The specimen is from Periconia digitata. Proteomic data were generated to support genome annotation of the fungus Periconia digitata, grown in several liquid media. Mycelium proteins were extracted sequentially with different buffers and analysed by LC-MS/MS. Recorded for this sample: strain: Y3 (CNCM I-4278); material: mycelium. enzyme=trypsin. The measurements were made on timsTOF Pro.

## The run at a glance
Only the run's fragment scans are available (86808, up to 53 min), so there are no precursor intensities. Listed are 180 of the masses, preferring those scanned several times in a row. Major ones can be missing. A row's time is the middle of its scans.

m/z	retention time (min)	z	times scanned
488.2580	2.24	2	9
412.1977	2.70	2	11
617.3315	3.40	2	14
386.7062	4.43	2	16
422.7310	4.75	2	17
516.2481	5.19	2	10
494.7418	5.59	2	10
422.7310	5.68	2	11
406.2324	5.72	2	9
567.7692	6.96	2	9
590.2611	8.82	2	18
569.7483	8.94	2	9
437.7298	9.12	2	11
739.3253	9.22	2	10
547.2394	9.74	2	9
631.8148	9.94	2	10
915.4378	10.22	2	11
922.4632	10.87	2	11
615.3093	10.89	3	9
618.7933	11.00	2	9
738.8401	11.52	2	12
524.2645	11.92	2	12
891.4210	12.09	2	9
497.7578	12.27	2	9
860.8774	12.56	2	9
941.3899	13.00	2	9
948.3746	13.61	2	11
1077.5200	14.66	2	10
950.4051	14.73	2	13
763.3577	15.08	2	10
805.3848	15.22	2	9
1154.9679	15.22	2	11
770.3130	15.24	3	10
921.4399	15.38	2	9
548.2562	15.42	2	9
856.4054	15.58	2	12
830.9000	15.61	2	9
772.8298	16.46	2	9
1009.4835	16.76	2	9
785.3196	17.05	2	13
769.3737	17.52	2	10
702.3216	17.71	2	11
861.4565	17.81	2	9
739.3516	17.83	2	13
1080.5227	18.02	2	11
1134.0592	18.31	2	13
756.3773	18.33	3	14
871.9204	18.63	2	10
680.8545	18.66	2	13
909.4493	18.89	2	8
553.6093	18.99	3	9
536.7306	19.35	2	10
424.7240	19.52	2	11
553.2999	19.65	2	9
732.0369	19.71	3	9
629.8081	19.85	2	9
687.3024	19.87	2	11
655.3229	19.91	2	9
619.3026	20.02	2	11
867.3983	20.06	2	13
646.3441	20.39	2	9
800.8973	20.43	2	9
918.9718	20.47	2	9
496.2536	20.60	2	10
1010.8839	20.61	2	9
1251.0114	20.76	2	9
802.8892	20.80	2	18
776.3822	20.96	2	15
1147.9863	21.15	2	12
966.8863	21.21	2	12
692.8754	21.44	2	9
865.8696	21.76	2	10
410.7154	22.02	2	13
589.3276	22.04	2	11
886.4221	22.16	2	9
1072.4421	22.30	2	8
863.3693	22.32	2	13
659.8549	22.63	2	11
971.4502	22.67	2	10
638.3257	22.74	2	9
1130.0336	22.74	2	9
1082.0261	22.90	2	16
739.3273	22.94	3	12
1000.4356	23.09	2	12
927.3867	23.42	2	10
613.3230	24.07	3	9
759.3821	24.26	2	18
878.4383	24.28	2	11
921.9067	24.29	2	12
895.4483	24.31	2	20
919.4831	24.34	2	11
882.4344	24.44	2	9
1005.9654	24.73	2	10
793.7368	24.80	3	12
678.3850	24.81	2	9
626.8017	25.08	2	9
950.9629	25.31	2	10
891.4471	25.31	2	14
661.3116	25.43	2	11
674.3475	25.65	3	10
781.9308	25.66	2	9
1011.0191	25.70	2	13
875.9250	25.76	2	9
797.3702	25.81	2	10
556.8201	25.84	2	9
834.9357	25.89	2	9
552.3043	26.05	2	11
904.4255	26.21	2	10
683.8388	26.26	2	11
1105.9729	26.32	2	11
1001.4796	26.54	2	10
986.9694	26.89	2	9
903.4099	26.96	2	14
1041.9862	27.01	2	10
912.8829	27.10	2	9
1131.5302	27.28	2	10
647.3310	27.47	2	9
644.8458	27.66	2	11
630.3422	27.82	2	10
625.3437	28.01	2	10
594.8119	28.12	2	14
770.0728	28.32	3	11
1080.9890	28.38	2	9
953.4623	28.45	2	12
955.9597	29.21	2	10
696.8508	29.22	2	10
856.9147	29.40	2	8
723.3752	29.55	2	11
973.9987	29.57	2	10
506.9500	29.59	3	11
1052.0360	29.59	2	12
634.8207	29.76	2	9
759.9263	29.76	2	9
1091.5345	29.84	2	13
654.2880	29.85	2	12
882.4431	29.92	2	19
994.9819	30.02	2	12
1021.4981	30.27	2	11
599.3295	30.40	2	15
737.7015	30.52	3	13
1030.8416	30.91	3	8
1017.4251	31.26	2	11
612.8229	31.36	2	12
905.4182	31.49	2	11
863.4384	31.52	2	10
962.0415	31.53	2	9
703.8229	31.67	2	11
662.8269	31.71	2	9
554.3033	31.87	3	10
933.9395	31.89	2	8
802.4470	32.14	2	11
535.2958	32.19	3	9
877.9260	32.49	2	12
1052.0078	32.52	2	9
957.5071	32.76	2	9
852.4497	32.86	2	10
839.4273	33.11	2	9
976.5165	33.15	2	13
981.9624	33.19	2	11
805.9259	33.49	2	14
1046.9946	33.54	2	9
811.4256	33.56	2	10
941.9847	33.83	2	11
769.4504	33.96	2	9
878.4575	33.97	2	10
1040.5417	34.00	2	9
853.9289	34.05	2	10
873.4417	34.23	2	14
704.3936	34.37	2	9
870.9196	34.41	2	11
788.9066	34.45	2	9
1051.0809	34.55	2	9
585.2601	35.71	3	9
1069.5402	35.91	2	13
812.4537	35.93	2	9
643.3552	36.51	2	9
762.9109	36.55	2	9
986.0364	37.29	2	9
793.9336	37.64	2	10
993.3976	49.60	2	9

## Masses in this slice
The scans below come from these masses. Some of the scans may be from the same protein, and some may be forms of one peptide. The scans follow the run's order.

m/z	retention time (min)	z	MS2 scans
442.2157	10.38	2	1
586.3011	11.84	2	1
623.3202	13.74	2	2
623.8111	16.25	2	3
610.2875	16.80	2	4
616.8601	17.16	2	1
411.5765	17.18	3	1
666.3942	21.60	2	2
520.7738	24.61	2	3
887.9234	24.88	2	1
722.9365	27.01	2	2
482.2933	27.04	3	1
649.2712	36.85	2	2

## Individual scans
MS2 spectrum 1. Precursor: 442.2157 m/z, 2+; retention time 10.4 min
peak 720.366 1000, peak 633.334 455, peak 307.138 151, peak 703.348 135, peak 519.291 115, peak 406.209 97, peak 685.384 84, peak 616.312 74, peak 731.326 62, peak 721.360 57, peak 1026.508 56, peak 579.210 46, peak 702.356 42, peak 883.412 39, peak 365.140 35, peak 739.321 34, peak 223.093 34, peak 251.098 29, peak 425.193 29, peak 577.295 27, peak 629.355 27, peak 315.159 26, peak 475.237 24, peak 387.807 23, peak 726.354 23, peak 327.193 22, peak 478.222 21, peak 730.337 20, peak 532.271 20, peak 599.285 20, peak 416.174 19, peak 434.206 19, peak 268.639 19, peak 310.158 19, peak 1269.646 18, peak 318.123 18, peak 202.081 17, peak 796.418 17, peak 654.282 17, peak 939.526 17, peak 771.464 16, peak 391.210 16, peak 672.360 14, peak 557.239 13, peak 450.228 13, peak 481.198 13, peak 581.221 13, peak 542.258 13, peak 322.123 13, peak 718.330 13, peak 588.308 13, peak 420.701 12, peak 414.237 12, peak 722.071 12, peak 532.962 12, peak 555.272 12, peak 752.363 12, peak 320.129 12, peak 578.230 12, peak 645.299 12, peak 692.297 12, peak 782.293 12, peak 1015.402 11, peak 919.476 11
Annotated peaks: 307.138 -> y2 +C[Carbamidomethyl]K, 406.209 -> y3 +V, 519.291 -> y4 +L, 633.334 -> y5 +N, 720.366 -> y6 +S, 251.098 -> b2 +YS, 365.140 -> b3 +N, 478.222 -> b4 +L, 577.295 -> b5 +V, 616.312 -> y5-NH3, 702.356 -> y6-H2O, 703.348 -> y6-NH3, 450.228 -> a4, 202.081 -> int(SN)
Rank 1: YSNLVC[Carbamidomethyl]K (99%)
Protein: 40S ribosomal protein S18 (PDIGIT_LOCUS9665, A0A9W4XWT8)

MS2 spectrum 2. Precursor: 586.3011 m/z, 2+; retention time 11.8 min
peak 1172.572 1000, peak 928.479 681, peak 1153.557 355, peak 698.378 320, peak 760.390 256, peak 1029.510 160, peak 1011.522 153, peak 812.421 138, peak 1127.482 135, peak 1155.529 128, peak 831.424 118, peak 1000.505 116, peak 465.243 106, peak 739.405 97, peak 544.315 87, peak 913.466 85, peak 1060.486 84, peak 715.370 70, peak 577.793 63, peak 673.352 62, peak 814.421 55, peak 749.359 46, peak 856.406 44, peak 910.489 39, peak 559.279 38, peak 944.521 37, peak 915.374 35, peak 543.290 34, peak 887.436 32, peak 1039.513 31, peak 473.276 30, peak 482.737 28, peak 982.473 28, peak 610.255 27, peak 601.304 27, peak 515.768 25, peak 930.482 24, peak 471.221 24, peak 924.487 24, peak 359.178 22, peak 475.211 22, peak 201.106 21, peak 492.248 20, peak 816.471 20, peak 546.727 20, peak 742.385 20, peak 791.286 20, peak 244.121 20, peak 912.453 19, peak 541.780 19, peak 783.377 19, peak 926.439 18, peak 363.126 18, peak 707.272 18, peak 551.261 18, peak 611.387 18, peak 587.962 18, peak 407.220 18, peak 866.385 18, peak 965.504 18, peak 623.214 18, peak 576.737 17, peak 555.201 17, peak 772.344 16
Annotated peaks: 473.276 -> y4, 544.315 -> y5 +A, 673.352 -> y6 +E, 760.390 -> y7 +S, 831.424 -> y8 +A, 928.479 -> y9 +P, 1029.510 -> y10 +T, 742.385 -> y7-H2O, 407.220 -> y8-H2O^2+, 1011.522 -> y10-H2O, 541.780 -> y11-H2O^2+, 577.793 -> precursor-NH3^2+
Rank 1: AATPASEAALNR (99%)
Protein: Spt20-like SEP domain-containing protein (PDIGIT_LOCUS9501, A0A9W4UJY8)

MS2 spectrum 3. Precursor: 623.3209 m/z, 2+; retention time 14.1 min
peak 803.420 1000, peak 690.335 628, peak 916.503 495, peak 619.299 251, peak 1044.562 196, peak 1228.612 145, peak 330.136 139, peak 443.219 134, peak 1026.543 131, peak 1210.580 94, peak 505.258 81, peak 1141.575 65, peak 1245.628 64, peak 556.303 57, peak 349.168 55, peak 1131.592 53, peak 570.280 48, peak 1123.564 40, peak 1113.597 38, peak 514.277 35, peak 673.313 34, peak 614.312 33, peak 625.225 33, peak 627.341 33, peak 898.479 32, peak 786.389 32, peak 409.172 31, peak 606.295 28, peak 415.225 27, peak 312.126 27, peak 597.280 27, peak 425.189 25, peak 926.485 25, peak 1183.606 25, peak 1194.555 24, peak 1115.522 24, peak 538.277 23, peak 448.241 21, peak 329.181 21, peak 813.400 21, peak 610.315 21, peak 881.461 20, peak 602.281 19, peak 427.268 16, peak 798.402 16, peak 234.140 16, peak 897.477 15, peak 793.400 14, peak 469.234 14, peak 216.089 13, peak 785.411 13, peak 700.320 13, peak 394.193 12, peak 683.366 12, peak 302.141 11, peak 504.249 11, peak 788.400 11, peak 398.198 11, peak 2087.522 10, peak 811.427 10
Annotated peaks: 234.140 -> y2 +SK, 349.168 -> y3 +D, 448.241 -> y4 +V, 505.258 -> y5 +G, 619.299 -> y6 +N, 690.335 -> y7 +A, 803.420 -> y8 +L, 916.503 -> y9 +I, 1044.562 -> y10 +Q, 1131.592 -> y11 +S, 330.136 -> b3 +NSQ, 443.219 -> b4 +I, 556.303 -> b5 +L, 627.341 -> b6 +A, 798.402 -> b8 +NG, 897.477 -> b9 +V, 602.281 -> y6-NH3, 673.313 -> y7-NH3, 785.411 -> y8-H2O, 786.389 -> y8-NH3, 1026.543 -> y10-H2O, 514.277 -> y10-NH3^2+, 312.126 -> b3-H2O, 610.315 -> b6-NH3, 302.141 -> a3, 415.225 -> a4, 614.312 -> precursor-H2O^2+, 1245.628 -> precursor, 329.181 -> int(SQI)
Rank 1: NSQILANGVDSK (99%)
Protein: 40S ribosomal protein S18 (PDIGIT_LOCUS9665, A0A9W4XWT8)

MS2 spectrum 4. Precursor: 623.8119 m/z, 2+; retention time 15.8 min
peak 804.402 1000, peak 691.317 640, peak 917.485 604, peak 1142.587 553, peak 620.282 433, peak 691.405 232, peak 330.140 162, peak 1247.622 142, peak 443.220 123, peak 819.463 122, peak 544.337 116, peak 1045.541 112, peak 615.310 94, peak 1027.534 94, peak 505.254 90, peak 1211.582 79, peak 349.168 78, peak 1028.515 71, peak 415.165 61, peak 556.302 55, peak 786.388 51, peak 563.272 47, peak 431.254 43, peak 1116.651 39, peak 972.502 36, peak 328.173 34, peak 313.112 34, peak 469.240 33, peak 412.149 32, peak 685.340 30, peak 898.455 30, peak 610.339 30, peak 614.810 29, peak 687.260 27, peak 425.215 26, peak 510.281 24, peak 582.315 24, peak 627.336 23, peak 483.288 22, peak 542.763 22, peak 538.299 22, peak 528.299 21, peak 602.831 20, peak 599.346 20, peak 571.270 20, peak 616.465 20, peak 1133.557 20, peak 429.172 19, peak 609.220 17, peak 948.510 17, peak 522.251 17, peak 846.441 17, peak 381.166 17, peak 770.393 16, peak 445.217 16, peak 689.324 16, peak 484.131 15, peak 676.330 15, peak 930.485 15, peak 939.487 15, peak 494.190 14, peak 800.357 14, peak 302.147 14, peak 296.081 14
Against scan 3, this peptide measures about 0.98 Da heavier. Shared peaks include that scan's b3, b4, b5, b6, y3 and y5. Shifted by that mass: that scan's b9 to 898.455, y6 to 620.282, y7 to 691.317, y8 to 804.402, y9 to 917.485.
Annotated peaks: 349.168 -> y3 +DSK, 505.254 -> y5 +GV, 620.282 -> y6 +N[Deamidated], 691.317 -> y7 +A, 804.402 -> y8 +L, 917.485 -> y9 +I, 1045.541 -> y10 +Q, 330.140 -> b3 +NSQ, 443.220 -> b4 +I, 556.302 -> b5 +L, 627.336 -> b6 +A, 898.455 -> b9 +N[Deamidated]GV, 786.388 -> y8-H2O, 1027.534 -> y10-H2O, 1028.515 -> y10-NH3, 313.112 -> b3-NH3, 599.346 -> a6, 614.810 -> precursor-H2O^2+
Rank 1: NSQILAN[Deamidated]GVDSK (99%)
Protein: 40S ribosomal protein S18 (PDIGIT_LOCUS9665, A0A9W4XWT8)

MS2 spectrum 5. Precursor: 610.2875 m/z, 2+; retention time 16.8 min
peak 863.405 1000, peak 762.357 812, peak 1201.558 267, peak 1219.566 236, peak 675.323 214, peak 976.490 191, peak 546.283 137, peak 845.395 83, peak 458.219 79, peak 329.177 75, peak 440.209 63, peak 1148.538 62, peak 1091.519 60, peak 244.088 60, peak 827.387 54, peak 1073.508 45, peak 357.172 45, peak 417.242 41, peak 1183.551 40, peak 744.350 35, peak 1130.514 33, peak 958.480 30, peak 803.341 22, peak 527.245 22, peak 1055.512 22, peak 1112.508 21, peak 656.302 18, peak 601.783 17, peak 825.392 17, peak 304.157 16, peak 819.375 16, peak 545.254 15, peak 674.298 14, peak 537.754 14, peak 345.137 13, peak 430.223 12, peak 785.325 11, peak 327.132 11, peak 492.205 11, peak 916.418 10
Annotated peaks: 304.157 -> y2 +ER, 417.242 -> y3 +L, 546.283 -> y4 +E, 675.323 -> y5 +E, 762.357 -> y6 +S, 863.405 -> y7 +T, 976.490 -> y8 +L, 1091.519 -> y9 +D, 1148.538 -> y10 +G, 244.088 -> b3 +AGD, 357.172 -> b4 +L, 458.219 -> b5 +T, 545.254 -> b6 +S, 674.298 -> b7 +E, 803.341 -> b8 +E, 916.418 -> b9 +L, 744.350 -> y6-H2O, 845.395 -> y7-H2O, 958.480 -> y8-H2O, 1073.508 -> y9-H2O, 537.754 -> y9-NH3^2+, 1130.514 -> y10-H2O, 440.209 -> b5-H2O, 527.245 -> b6-H2O, 785.325 -> b8-H2O, 329.177 -> a4, 430.223 -> a5, 601.783 -> precursor-NH3^2+, 1219.566 -> precursor
Rank 1: AGDLTSEELER (99%)
Protein: 40S ribosomal protein S18 (PDIGIT_LOCUS9665, A0A9W4XWT8)

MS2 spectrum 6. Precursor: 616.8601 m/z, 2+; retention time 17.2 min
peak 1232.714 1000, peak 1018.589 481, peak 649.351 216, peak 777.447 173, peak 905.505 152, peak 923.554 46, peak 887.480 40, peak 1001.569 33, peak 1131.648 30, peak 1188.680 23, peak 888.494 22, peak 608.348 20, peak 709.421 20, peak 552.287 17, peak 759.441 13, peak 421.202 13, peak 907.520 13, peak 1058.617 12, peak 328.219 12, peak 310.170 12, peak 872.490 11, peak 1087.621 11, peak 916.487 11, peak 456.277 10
Annotated peaks: 310.170 -> y2 +YK, 649.351 -> y5 +PLE, 777.447 -> y6 +K, 905.505 -> y7 +Q, 1018.589 -> y8 +L, 328.219 -> b3 +TIL, 456.277 -> b4 +Q, 923.554 -> b8, 421.202 -> y3-H2O, 759.441 -> y6-H2O, 887.480 -> y7-H2O, 1001.569 -> y8-NH3, 608.348 -> precursor-NH3^2+, 1232.714 -> precursor
Rank 1: TILQKPLEYK (99%)
Protein: 40S ribosomal protein S18 (PDIGIT_LOCUS9665, A0A9W4XWT8)

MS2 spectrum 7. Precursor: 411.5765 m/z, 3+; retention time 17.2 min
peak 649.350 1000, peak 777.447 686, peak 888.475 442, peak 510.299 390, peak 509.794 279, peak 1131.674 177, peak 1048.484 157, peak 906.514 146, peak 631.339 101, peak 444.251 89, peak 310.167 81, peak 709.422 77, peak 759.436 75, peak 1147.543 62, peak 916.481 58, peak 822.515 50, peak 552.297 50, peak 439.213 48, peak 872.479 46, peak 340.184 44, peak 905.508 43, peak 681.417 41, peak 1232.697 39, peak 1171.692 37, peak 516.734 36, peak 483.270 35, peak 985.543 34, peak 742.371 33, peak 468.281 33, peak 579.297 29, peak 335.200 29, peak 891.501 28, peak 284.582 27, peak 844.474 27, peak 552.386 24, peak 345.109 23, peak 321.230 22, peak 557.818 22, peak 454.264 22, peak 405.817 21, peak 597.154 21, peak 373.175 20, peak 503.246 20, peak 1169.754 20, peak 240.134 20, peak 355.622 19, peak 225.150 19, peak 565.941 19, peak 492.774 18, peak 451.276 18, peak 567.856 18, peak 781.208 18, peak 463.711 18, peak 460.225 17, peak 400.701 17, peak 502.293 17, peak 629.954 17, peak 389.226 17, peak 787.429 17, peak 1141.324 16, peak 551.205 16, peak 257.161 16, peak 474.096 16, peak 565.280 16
Same neutral mass as scan 6, at another charge and at about the same time. Recurring here: that scan's y5, y6 and y7.
Annotated peaks: 439.213 -> y3 +EYK, 552.297 -> y4 +L, 649.350 -> y5 +P, 777.447 -> y6 +K, 389.226 -> y6^2+, 905.508 -> y7 +Q, 509.794 -> y8^2+ +L, 1131.674 -> y9 +I, 681.417 -> b6, 631.339 -> y5-H2O, 759.436 -> y6-H2O, 888.475 -> y7-NH3, 444.251 -> y7-H2O^2+, 557.818 -> y9-NH3^2+, 906.514 -> b8-NH3, 257.161 -> int(QK), 340.184 -> int(PLE), 468.281 -> int(KPLE), 503.246 -> int(PLEY)
Rank 1: TILQKPLEYK (99%)
Protein: 40S ribosomal protein S18 (PDIGIT_LOCUS9665, A0A9W4XWT8)

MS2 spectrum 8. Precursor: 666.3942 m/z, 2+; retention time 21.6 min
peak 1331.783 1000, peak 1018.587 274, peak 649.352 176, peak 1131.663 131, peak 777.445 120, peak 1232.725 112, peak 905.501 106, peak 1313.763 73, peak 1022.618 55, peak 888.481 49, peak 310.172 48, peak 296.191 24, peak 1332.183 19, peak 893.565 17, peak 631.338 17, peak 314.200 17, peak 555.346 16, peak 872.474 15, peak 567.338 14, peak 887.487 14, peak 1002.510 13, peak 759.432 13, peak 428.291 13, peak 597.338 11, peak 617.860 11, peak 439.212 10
Against scan 7, the neutral mass is about 99.07 Da heavier. Recurring here: scan 7's y3, y5, y6, y7 and y9.
Annotated peaks: 310.172 -> y2 +YK, 439.212 -> y3 +E, 649.352 -> y5 +PL, 777.445 -> y6 +K, 905.501 -> y7 +Q, 1018.587 -> y8 +L, 1131.663 -> y9 +I, 1232.725 -> y10 +T, 555.346 -> b5, 893.565 -> b8 +KPL, 1022.618 -> b9 +E, 631.338 -> y5-H2O, 759.432 -> y6-H2O, 887.487 -> y7-H2O, 888.481 -> y7-NH3, 296.191 -> b3-H2O, 1331.783 -> precursor
Rank 1: VTILQKPLEYK (99%)
Protein: 40S ribosomal protein S18 (PDIGIT_LOCUS9665, A0A9W4XWT8)

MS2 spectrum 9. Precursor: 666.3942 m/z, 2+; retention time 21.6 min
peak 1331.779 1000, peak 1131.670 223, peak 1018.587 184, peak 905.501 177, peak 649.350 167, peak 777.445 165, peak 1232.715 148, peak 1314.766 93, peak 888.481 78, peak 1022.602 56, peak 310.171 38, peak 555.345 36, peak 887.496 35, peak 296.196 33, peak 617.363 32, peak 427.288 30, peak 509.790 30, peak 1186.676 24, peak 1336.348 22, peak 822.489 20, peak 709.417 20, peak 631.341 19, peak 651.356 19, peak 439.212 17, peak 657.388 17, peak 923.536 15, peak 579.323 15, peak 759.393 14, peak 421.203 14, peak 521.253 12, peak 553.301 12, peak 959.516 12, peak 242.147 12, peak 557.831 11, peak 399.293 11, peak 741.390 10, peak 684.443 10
The same precursor as scan 8 and at about the same time. Shared peaks include scan 8's y2, y3, y5, y6, y7, y8, y9 and y10.
Annotated peaks: 310.171 -> y2 +YK, 439.212 -> y3 +E, 649.350 -> y5 +PL, 777.445 -> y6 +K, 905.501 -> y7 +Q, 1018.587 -> y8 +L, 1131.670 -> y9 +I, 1232.715 -> y10 +T, 427.288 -> b4, 555.345 -> b5 +Q, 421.203 -> y3-H2O, 631.341 -> y5-H2O, 887.496 -> y7-H2O, 888.481 -> y7-NH3, 296.196 -> b3-H2O, 399.293 -> a4, 657.388 -> precursor-H2O^2+, 1331.779 -> precursor, 242.147 -> int(LQ)
Rank 1: VTILQKPLEYK (99%)
Protein: 40S ribosomal protein S18 (PDIGIT_LOCUS9665, A0A9W4XWT8)

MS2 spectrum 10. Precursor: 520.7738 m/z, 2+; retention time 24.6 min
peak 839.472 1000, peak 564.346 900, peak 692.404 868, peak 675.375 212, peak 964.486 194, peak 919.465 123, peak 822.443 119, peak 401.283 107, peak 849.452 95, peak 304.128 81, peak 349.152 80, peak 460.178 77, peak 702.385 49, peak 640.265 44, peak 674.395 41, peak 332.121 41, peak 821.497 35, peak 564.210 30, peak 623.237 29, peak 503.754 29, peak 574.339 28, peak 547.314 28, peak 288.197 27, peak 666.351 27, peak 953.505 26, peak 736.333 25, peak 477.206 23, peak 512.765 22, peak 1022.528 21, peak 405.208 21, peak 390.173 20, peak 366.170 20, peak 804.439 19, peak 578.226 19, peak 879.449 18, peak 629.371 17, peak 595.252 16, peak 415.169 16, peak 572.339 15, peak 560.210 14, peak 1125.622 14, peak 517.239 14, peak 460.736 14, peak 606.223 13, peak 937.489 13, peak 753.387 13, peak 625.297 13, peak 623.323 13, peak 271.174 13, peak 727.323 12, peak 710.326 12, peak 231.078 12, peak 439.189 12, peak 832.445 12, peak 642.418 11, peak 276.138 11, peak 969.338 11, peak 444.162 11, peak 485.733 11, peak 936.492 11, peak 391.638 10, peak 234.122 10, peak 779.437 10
Annotated peaks: 288.197 -> y2 +IR, 401.283 -> y3 +I, 564.346 -> y4 +Y, 692.404 -> y5 +Q, 839.472 -> y6 +F, 953.505 -> y7 +N, 349.152 -> b3 +SNF, 477.206 -> b4 +Q, 640.265 -> b5 +Y, 271.174 -> y2-NH3, 547.314 -> y4-NH3, 675.375 -> y5-NH3, 822.443 -> y6-NH3, 936.492 -> y7-NH3, 332.121 -> b3-NH3, 460.178 -> b4-NH3, 623.237 -> b5-NH3, 736.333 -> b6-NH3, 390.173 -> int(NFQ), 405.208 -> int(QYI)
Rank 1: SNFQYIIR (99%)
Protein: 40S ribosomal protein S18 (PDIGIT_LOCUS9665, A0A9W4XWT8)

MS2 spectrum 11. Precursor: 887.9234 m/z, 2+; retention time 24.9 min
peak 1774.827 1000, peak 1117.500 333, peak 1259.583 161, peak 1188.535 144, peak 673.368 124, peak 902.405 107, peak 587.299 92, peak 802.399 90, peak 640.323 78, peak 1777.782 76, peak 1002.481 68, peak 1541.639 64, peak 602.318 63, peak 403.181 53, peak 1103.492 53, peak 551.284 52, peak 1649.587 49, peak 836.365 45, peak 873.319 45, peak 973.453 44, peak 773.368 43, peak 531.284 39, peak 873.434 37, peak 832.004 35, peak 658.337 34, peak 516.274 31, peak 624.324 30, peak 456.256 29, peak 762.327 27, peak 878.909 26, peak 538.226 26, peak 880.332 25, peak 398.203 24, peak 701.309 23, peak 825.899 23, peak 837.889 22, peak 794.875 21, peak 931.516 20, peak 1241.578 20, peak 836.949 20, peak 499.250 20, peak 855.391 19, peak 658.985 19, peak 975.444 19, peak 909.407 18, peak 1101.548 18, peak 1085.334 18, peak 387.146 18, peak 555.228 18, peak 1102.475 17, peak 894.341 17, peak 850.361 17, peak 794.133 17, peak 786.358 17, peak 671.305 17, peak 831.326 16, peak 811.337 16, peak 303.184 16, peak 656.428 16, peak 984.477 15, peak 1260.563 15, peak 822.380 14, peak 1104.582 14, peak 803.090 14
Annotated peaks: 531.284 -> y4, 602.318 -> y5 +A, 673.368 -> y6 +A, 802.399 -> y7 +E, 873.434 -> y8 +A, 1002.481 -> y9 +E, 1117.500 -> y10 +D, 1188.535 -> y11 +A, 1259.583 -> y12 +A, 403.181 -> b4, 516.274 -> b5 +L, 587.299 -> b6 +A, 658.337 -> b7 +A, 773.368 -> b8 +D, 902.405 -> b9 +E, 973.453 -> b10 +A, 1102.475 -> b11 +E, 984.477 -> y9-H2O, 1241.578 -> y12-H2O, 640.323 -> b7-H2O, 878.909 -> precursor-H2O^2+, 1774.827 -> precursor, 387.146 -> int(AADE)
Rank 1: TTAELAADEAEAADIQR (99%)
Protein: Spt20-like SEP domain-containing protein (PDIGIT_LOCUS9501, A0A9W4UJY8)

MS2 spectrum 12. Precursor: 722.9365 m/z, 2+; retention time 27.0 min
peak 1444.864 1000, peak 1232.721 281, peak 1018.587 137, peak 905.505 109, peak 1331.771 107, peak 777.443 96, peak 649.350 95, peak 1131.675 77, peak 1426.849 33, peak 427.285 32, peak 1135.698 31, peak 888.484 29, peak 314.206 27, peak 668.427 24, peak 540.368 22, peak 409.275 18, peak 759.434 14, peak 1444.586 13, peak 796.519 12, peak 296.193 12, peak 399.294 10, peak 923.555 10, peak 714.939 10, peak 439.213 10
Against scan 8, the neutral mass is about 113.08 Da heavier. Recurring here: scan 8's y3, y5, y6, y7, y8, y9 and y10. Moved by the same mass: scan 8's b5 to 668.427 (b6 here), b9 to 1135.698 (b10 here).
Annotated peaks: 439.213 -> y3 +EYK, 649.350 -> y5 +PL, 777.443 -> y6 +K, 905.505 -> y7 +Q, 1018.587 -> y8 +L, 1131.675 -> y9 +I, 1232.721 -> y10 +T, 1331.771 -> y11 +V, 314.206 -> b3 +IVT, 427.285 -> b4 +I, 540.368 -> b5 +L, 668.427 -> b6 +Q, 796.519 -> b7 +K, 1135.698 -> b10 +PLE, 759.434 -> y6-H2O, 888.484 -> y7-NH3, 296.193 -> b3-H2O, 409.275 -> b4-H2O, 399.294 -> a4, 1444.864 -> precursor
Rank 1: IVTILQKPLEYK (99%)
Protein: 40S ribosomal protein S18 (PDIGIT_LOCUS9665, A0A9W4XWT8)

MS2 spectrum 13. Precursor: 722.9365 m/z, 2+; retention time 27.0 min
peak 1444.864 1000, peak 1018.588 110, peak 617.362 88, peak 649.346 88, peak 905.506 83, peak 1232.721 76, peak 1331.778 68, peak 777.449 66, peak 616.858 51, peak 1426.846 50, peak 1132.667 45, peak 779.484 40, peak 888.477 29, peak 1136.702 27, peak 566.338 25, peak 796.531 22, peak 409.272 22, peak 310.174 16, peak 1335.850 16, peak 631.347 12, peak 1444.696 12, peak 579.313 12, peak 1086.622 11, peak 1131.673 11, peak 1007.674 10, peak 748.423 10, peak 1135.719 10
Same precursor as scan 12 and at about the same time. The peaks in common include that scan's b10, y5, y6, y7, y8, y9, y10 and y11.
Annotated peaks: 310.174 -> y2 +YK, 649.346 -> y5 +PLE, 777.449 -> y6 +K, 905.506 -> y7 +Q, 1018.588 -> y8 +L, 1131.673 -> y9 +I, 566.338 -> y9^2+, 1232.721 -> y10 +T, 616.858 -> y10^2+, 1331.778 -> y11 +V, 796.531 -> b7, 1135.719 -> b10 +PLE, 631.347 -> y5-H2O, 888.477 -> y7-NH3, 1444.864 -> precursor
Rank 1: IVTILQKPLEYK (99%)
Protein: 40S ribosomal protein S18 (PDIGIT_LOCUS9665, A0A9W4XWT8)

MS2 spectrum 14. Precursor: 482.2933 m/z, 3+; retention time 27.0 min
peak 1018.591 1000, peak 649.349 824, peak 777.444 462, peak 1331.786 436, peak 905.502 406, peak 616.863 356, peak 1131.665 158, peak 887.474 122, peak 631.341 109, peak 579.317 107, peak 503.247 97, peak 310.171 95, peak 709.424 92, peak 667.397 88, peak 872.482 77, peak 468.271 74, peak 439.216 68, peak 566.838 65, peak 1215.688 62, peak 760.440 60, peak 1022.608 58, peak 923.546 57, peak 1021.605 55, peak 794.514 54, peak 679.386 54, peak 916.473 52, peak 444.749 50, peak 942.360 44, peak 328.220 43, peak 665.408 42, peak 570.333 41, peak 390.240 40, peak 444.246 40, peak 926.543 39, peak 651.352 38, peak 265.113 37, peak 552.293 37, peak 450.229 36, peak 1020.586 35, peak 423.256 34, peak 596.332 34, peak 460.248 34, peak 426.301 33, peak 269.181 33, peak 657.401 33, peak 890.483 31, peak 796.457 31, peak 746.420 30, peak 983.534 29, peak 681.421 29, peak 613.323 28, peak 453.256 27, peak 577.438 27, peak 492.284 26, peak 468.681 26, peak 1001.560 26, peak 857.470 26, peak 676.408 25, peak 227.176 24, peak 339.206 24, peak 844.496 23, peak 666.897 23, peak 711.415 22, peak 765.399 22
Same neutral mass as scan 12, in a different charge state and at about the same time. Shared peaks include that scan's y3, y5, y6, y7, y8, y9 and y11.
Annotated peaks: 310.171 -> y2 +YK, 439.216 -> y3 +E, 552.293 -> y4 +L, 649.349 -> y5 +P, 777.444 -> y6 +K, 905.502 -> y7 +Q, 453.256 -> y7^2+, 1018.591 -> y8 +L, 1131.665 -> y9 +I, 616.863 -> y10^2+ +T, 1331.786 -> y11 +V, 631.341 -> y5-H2O, 444.246 -> y7-H2O^2+, 444.749 -> y7-NH3^2+, 1001.560 -> y8-NH3, 1215.688 -> y10-NH3, 657.401 -> y11-H2O^2+, 328.220 -> int(TIL), 503.247 -> int(PLEY)
Rank 1: IVTILQKPLEYK (99%)
Protein: 40S ribosomal protein S18 (PDIGIT_LOCUS9665, A0A9W4XWT8)

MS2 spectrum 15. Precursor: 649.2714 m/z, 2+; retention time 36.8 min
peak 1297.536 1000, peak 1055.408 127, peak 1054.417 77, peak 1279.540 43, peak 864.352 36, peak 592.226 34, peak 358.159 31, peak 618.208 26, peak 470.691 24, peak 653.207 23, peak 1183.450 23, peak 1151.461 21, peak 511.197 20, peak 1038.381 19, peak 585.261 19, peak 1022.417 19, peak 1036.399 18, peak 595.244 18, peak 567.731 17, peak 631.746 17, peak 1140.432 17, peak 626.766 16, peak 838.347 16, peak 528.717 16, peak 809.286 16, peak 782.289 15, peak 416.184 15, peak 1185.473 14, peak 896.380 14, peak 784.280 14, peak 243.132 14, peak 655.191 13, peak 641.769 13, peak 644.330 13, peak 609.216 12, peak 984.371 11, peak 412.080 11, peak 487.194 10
Annotated peaks: none
Rank 1: no reliable match

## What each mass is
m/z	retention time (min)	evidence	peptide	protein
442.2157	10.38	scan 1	YSNLVC[Carbamidomethyl]K	40S ribosomal protein S18 (A0A9W4XWT8)
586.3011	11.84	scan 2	AATPASEAALNR	Spt20-like SEP domain-containing protein (A0A9W4UJY8)
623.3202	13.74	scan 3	NSQILANGVDSK	40S ribosomal protein S18 (A0A9W4XWT8)
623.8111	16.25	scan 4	NSQILAN[Deamidated]GVDSK	40S ribosomal protein S18 (A0A9W4XWT8)
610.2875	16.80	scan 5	AGDLTSEELER	40S ribosomal protein S18 (A0A9W4XWT8)
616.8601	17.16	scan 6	TILQKPLEYK	40S ribosomal protein S18 (A0A9W4XWT8)
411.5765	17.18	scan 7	TILQKPLEYK	40S ribosomal protein S18 (A0A9W4XWT8)
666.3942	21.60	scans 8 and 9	VTILQKPLEYK	40S ribosomal protein S18 (A0A9W4XWT8)
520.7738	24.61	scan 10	SNFQYIIR	40S ribosomal protein S18 (A0A9W4XWT8)
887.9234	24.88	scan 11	TTAELAADEAEAADIQR	Spt20-like SEP domain-containing protein (A0A9W4UJY8)
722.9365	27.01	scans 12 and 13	IVTILQKPLEYK	40S ribosomal protein S18 (A0A9W4XWT8)
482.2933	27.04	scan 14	IVTILQKPLEYK	40S ribosomal protein S18 (A0A9W4XWT8)
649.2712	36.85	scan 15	not assigned	-

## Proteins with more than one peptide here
- Scans 1, 3, 4, 5, 6, 7, 8, 9, 10, 12, 13 and 14: 7 peptides of 40S ribosomal protein S18 (PDIGIT_LOCUS9665, A0A9W4XWT8). These scans cover residues 46-53, 79-85, 95-117 and 134-145 of its 192 residues.
- Scans 2 and 11: 2 peptides of Spt20-like SEP domain-containing protein (PDIGIT_LOCUS9501, A0A9W4UJY8). These scans cover residues 231-242 and 336-352 of its 952 residues.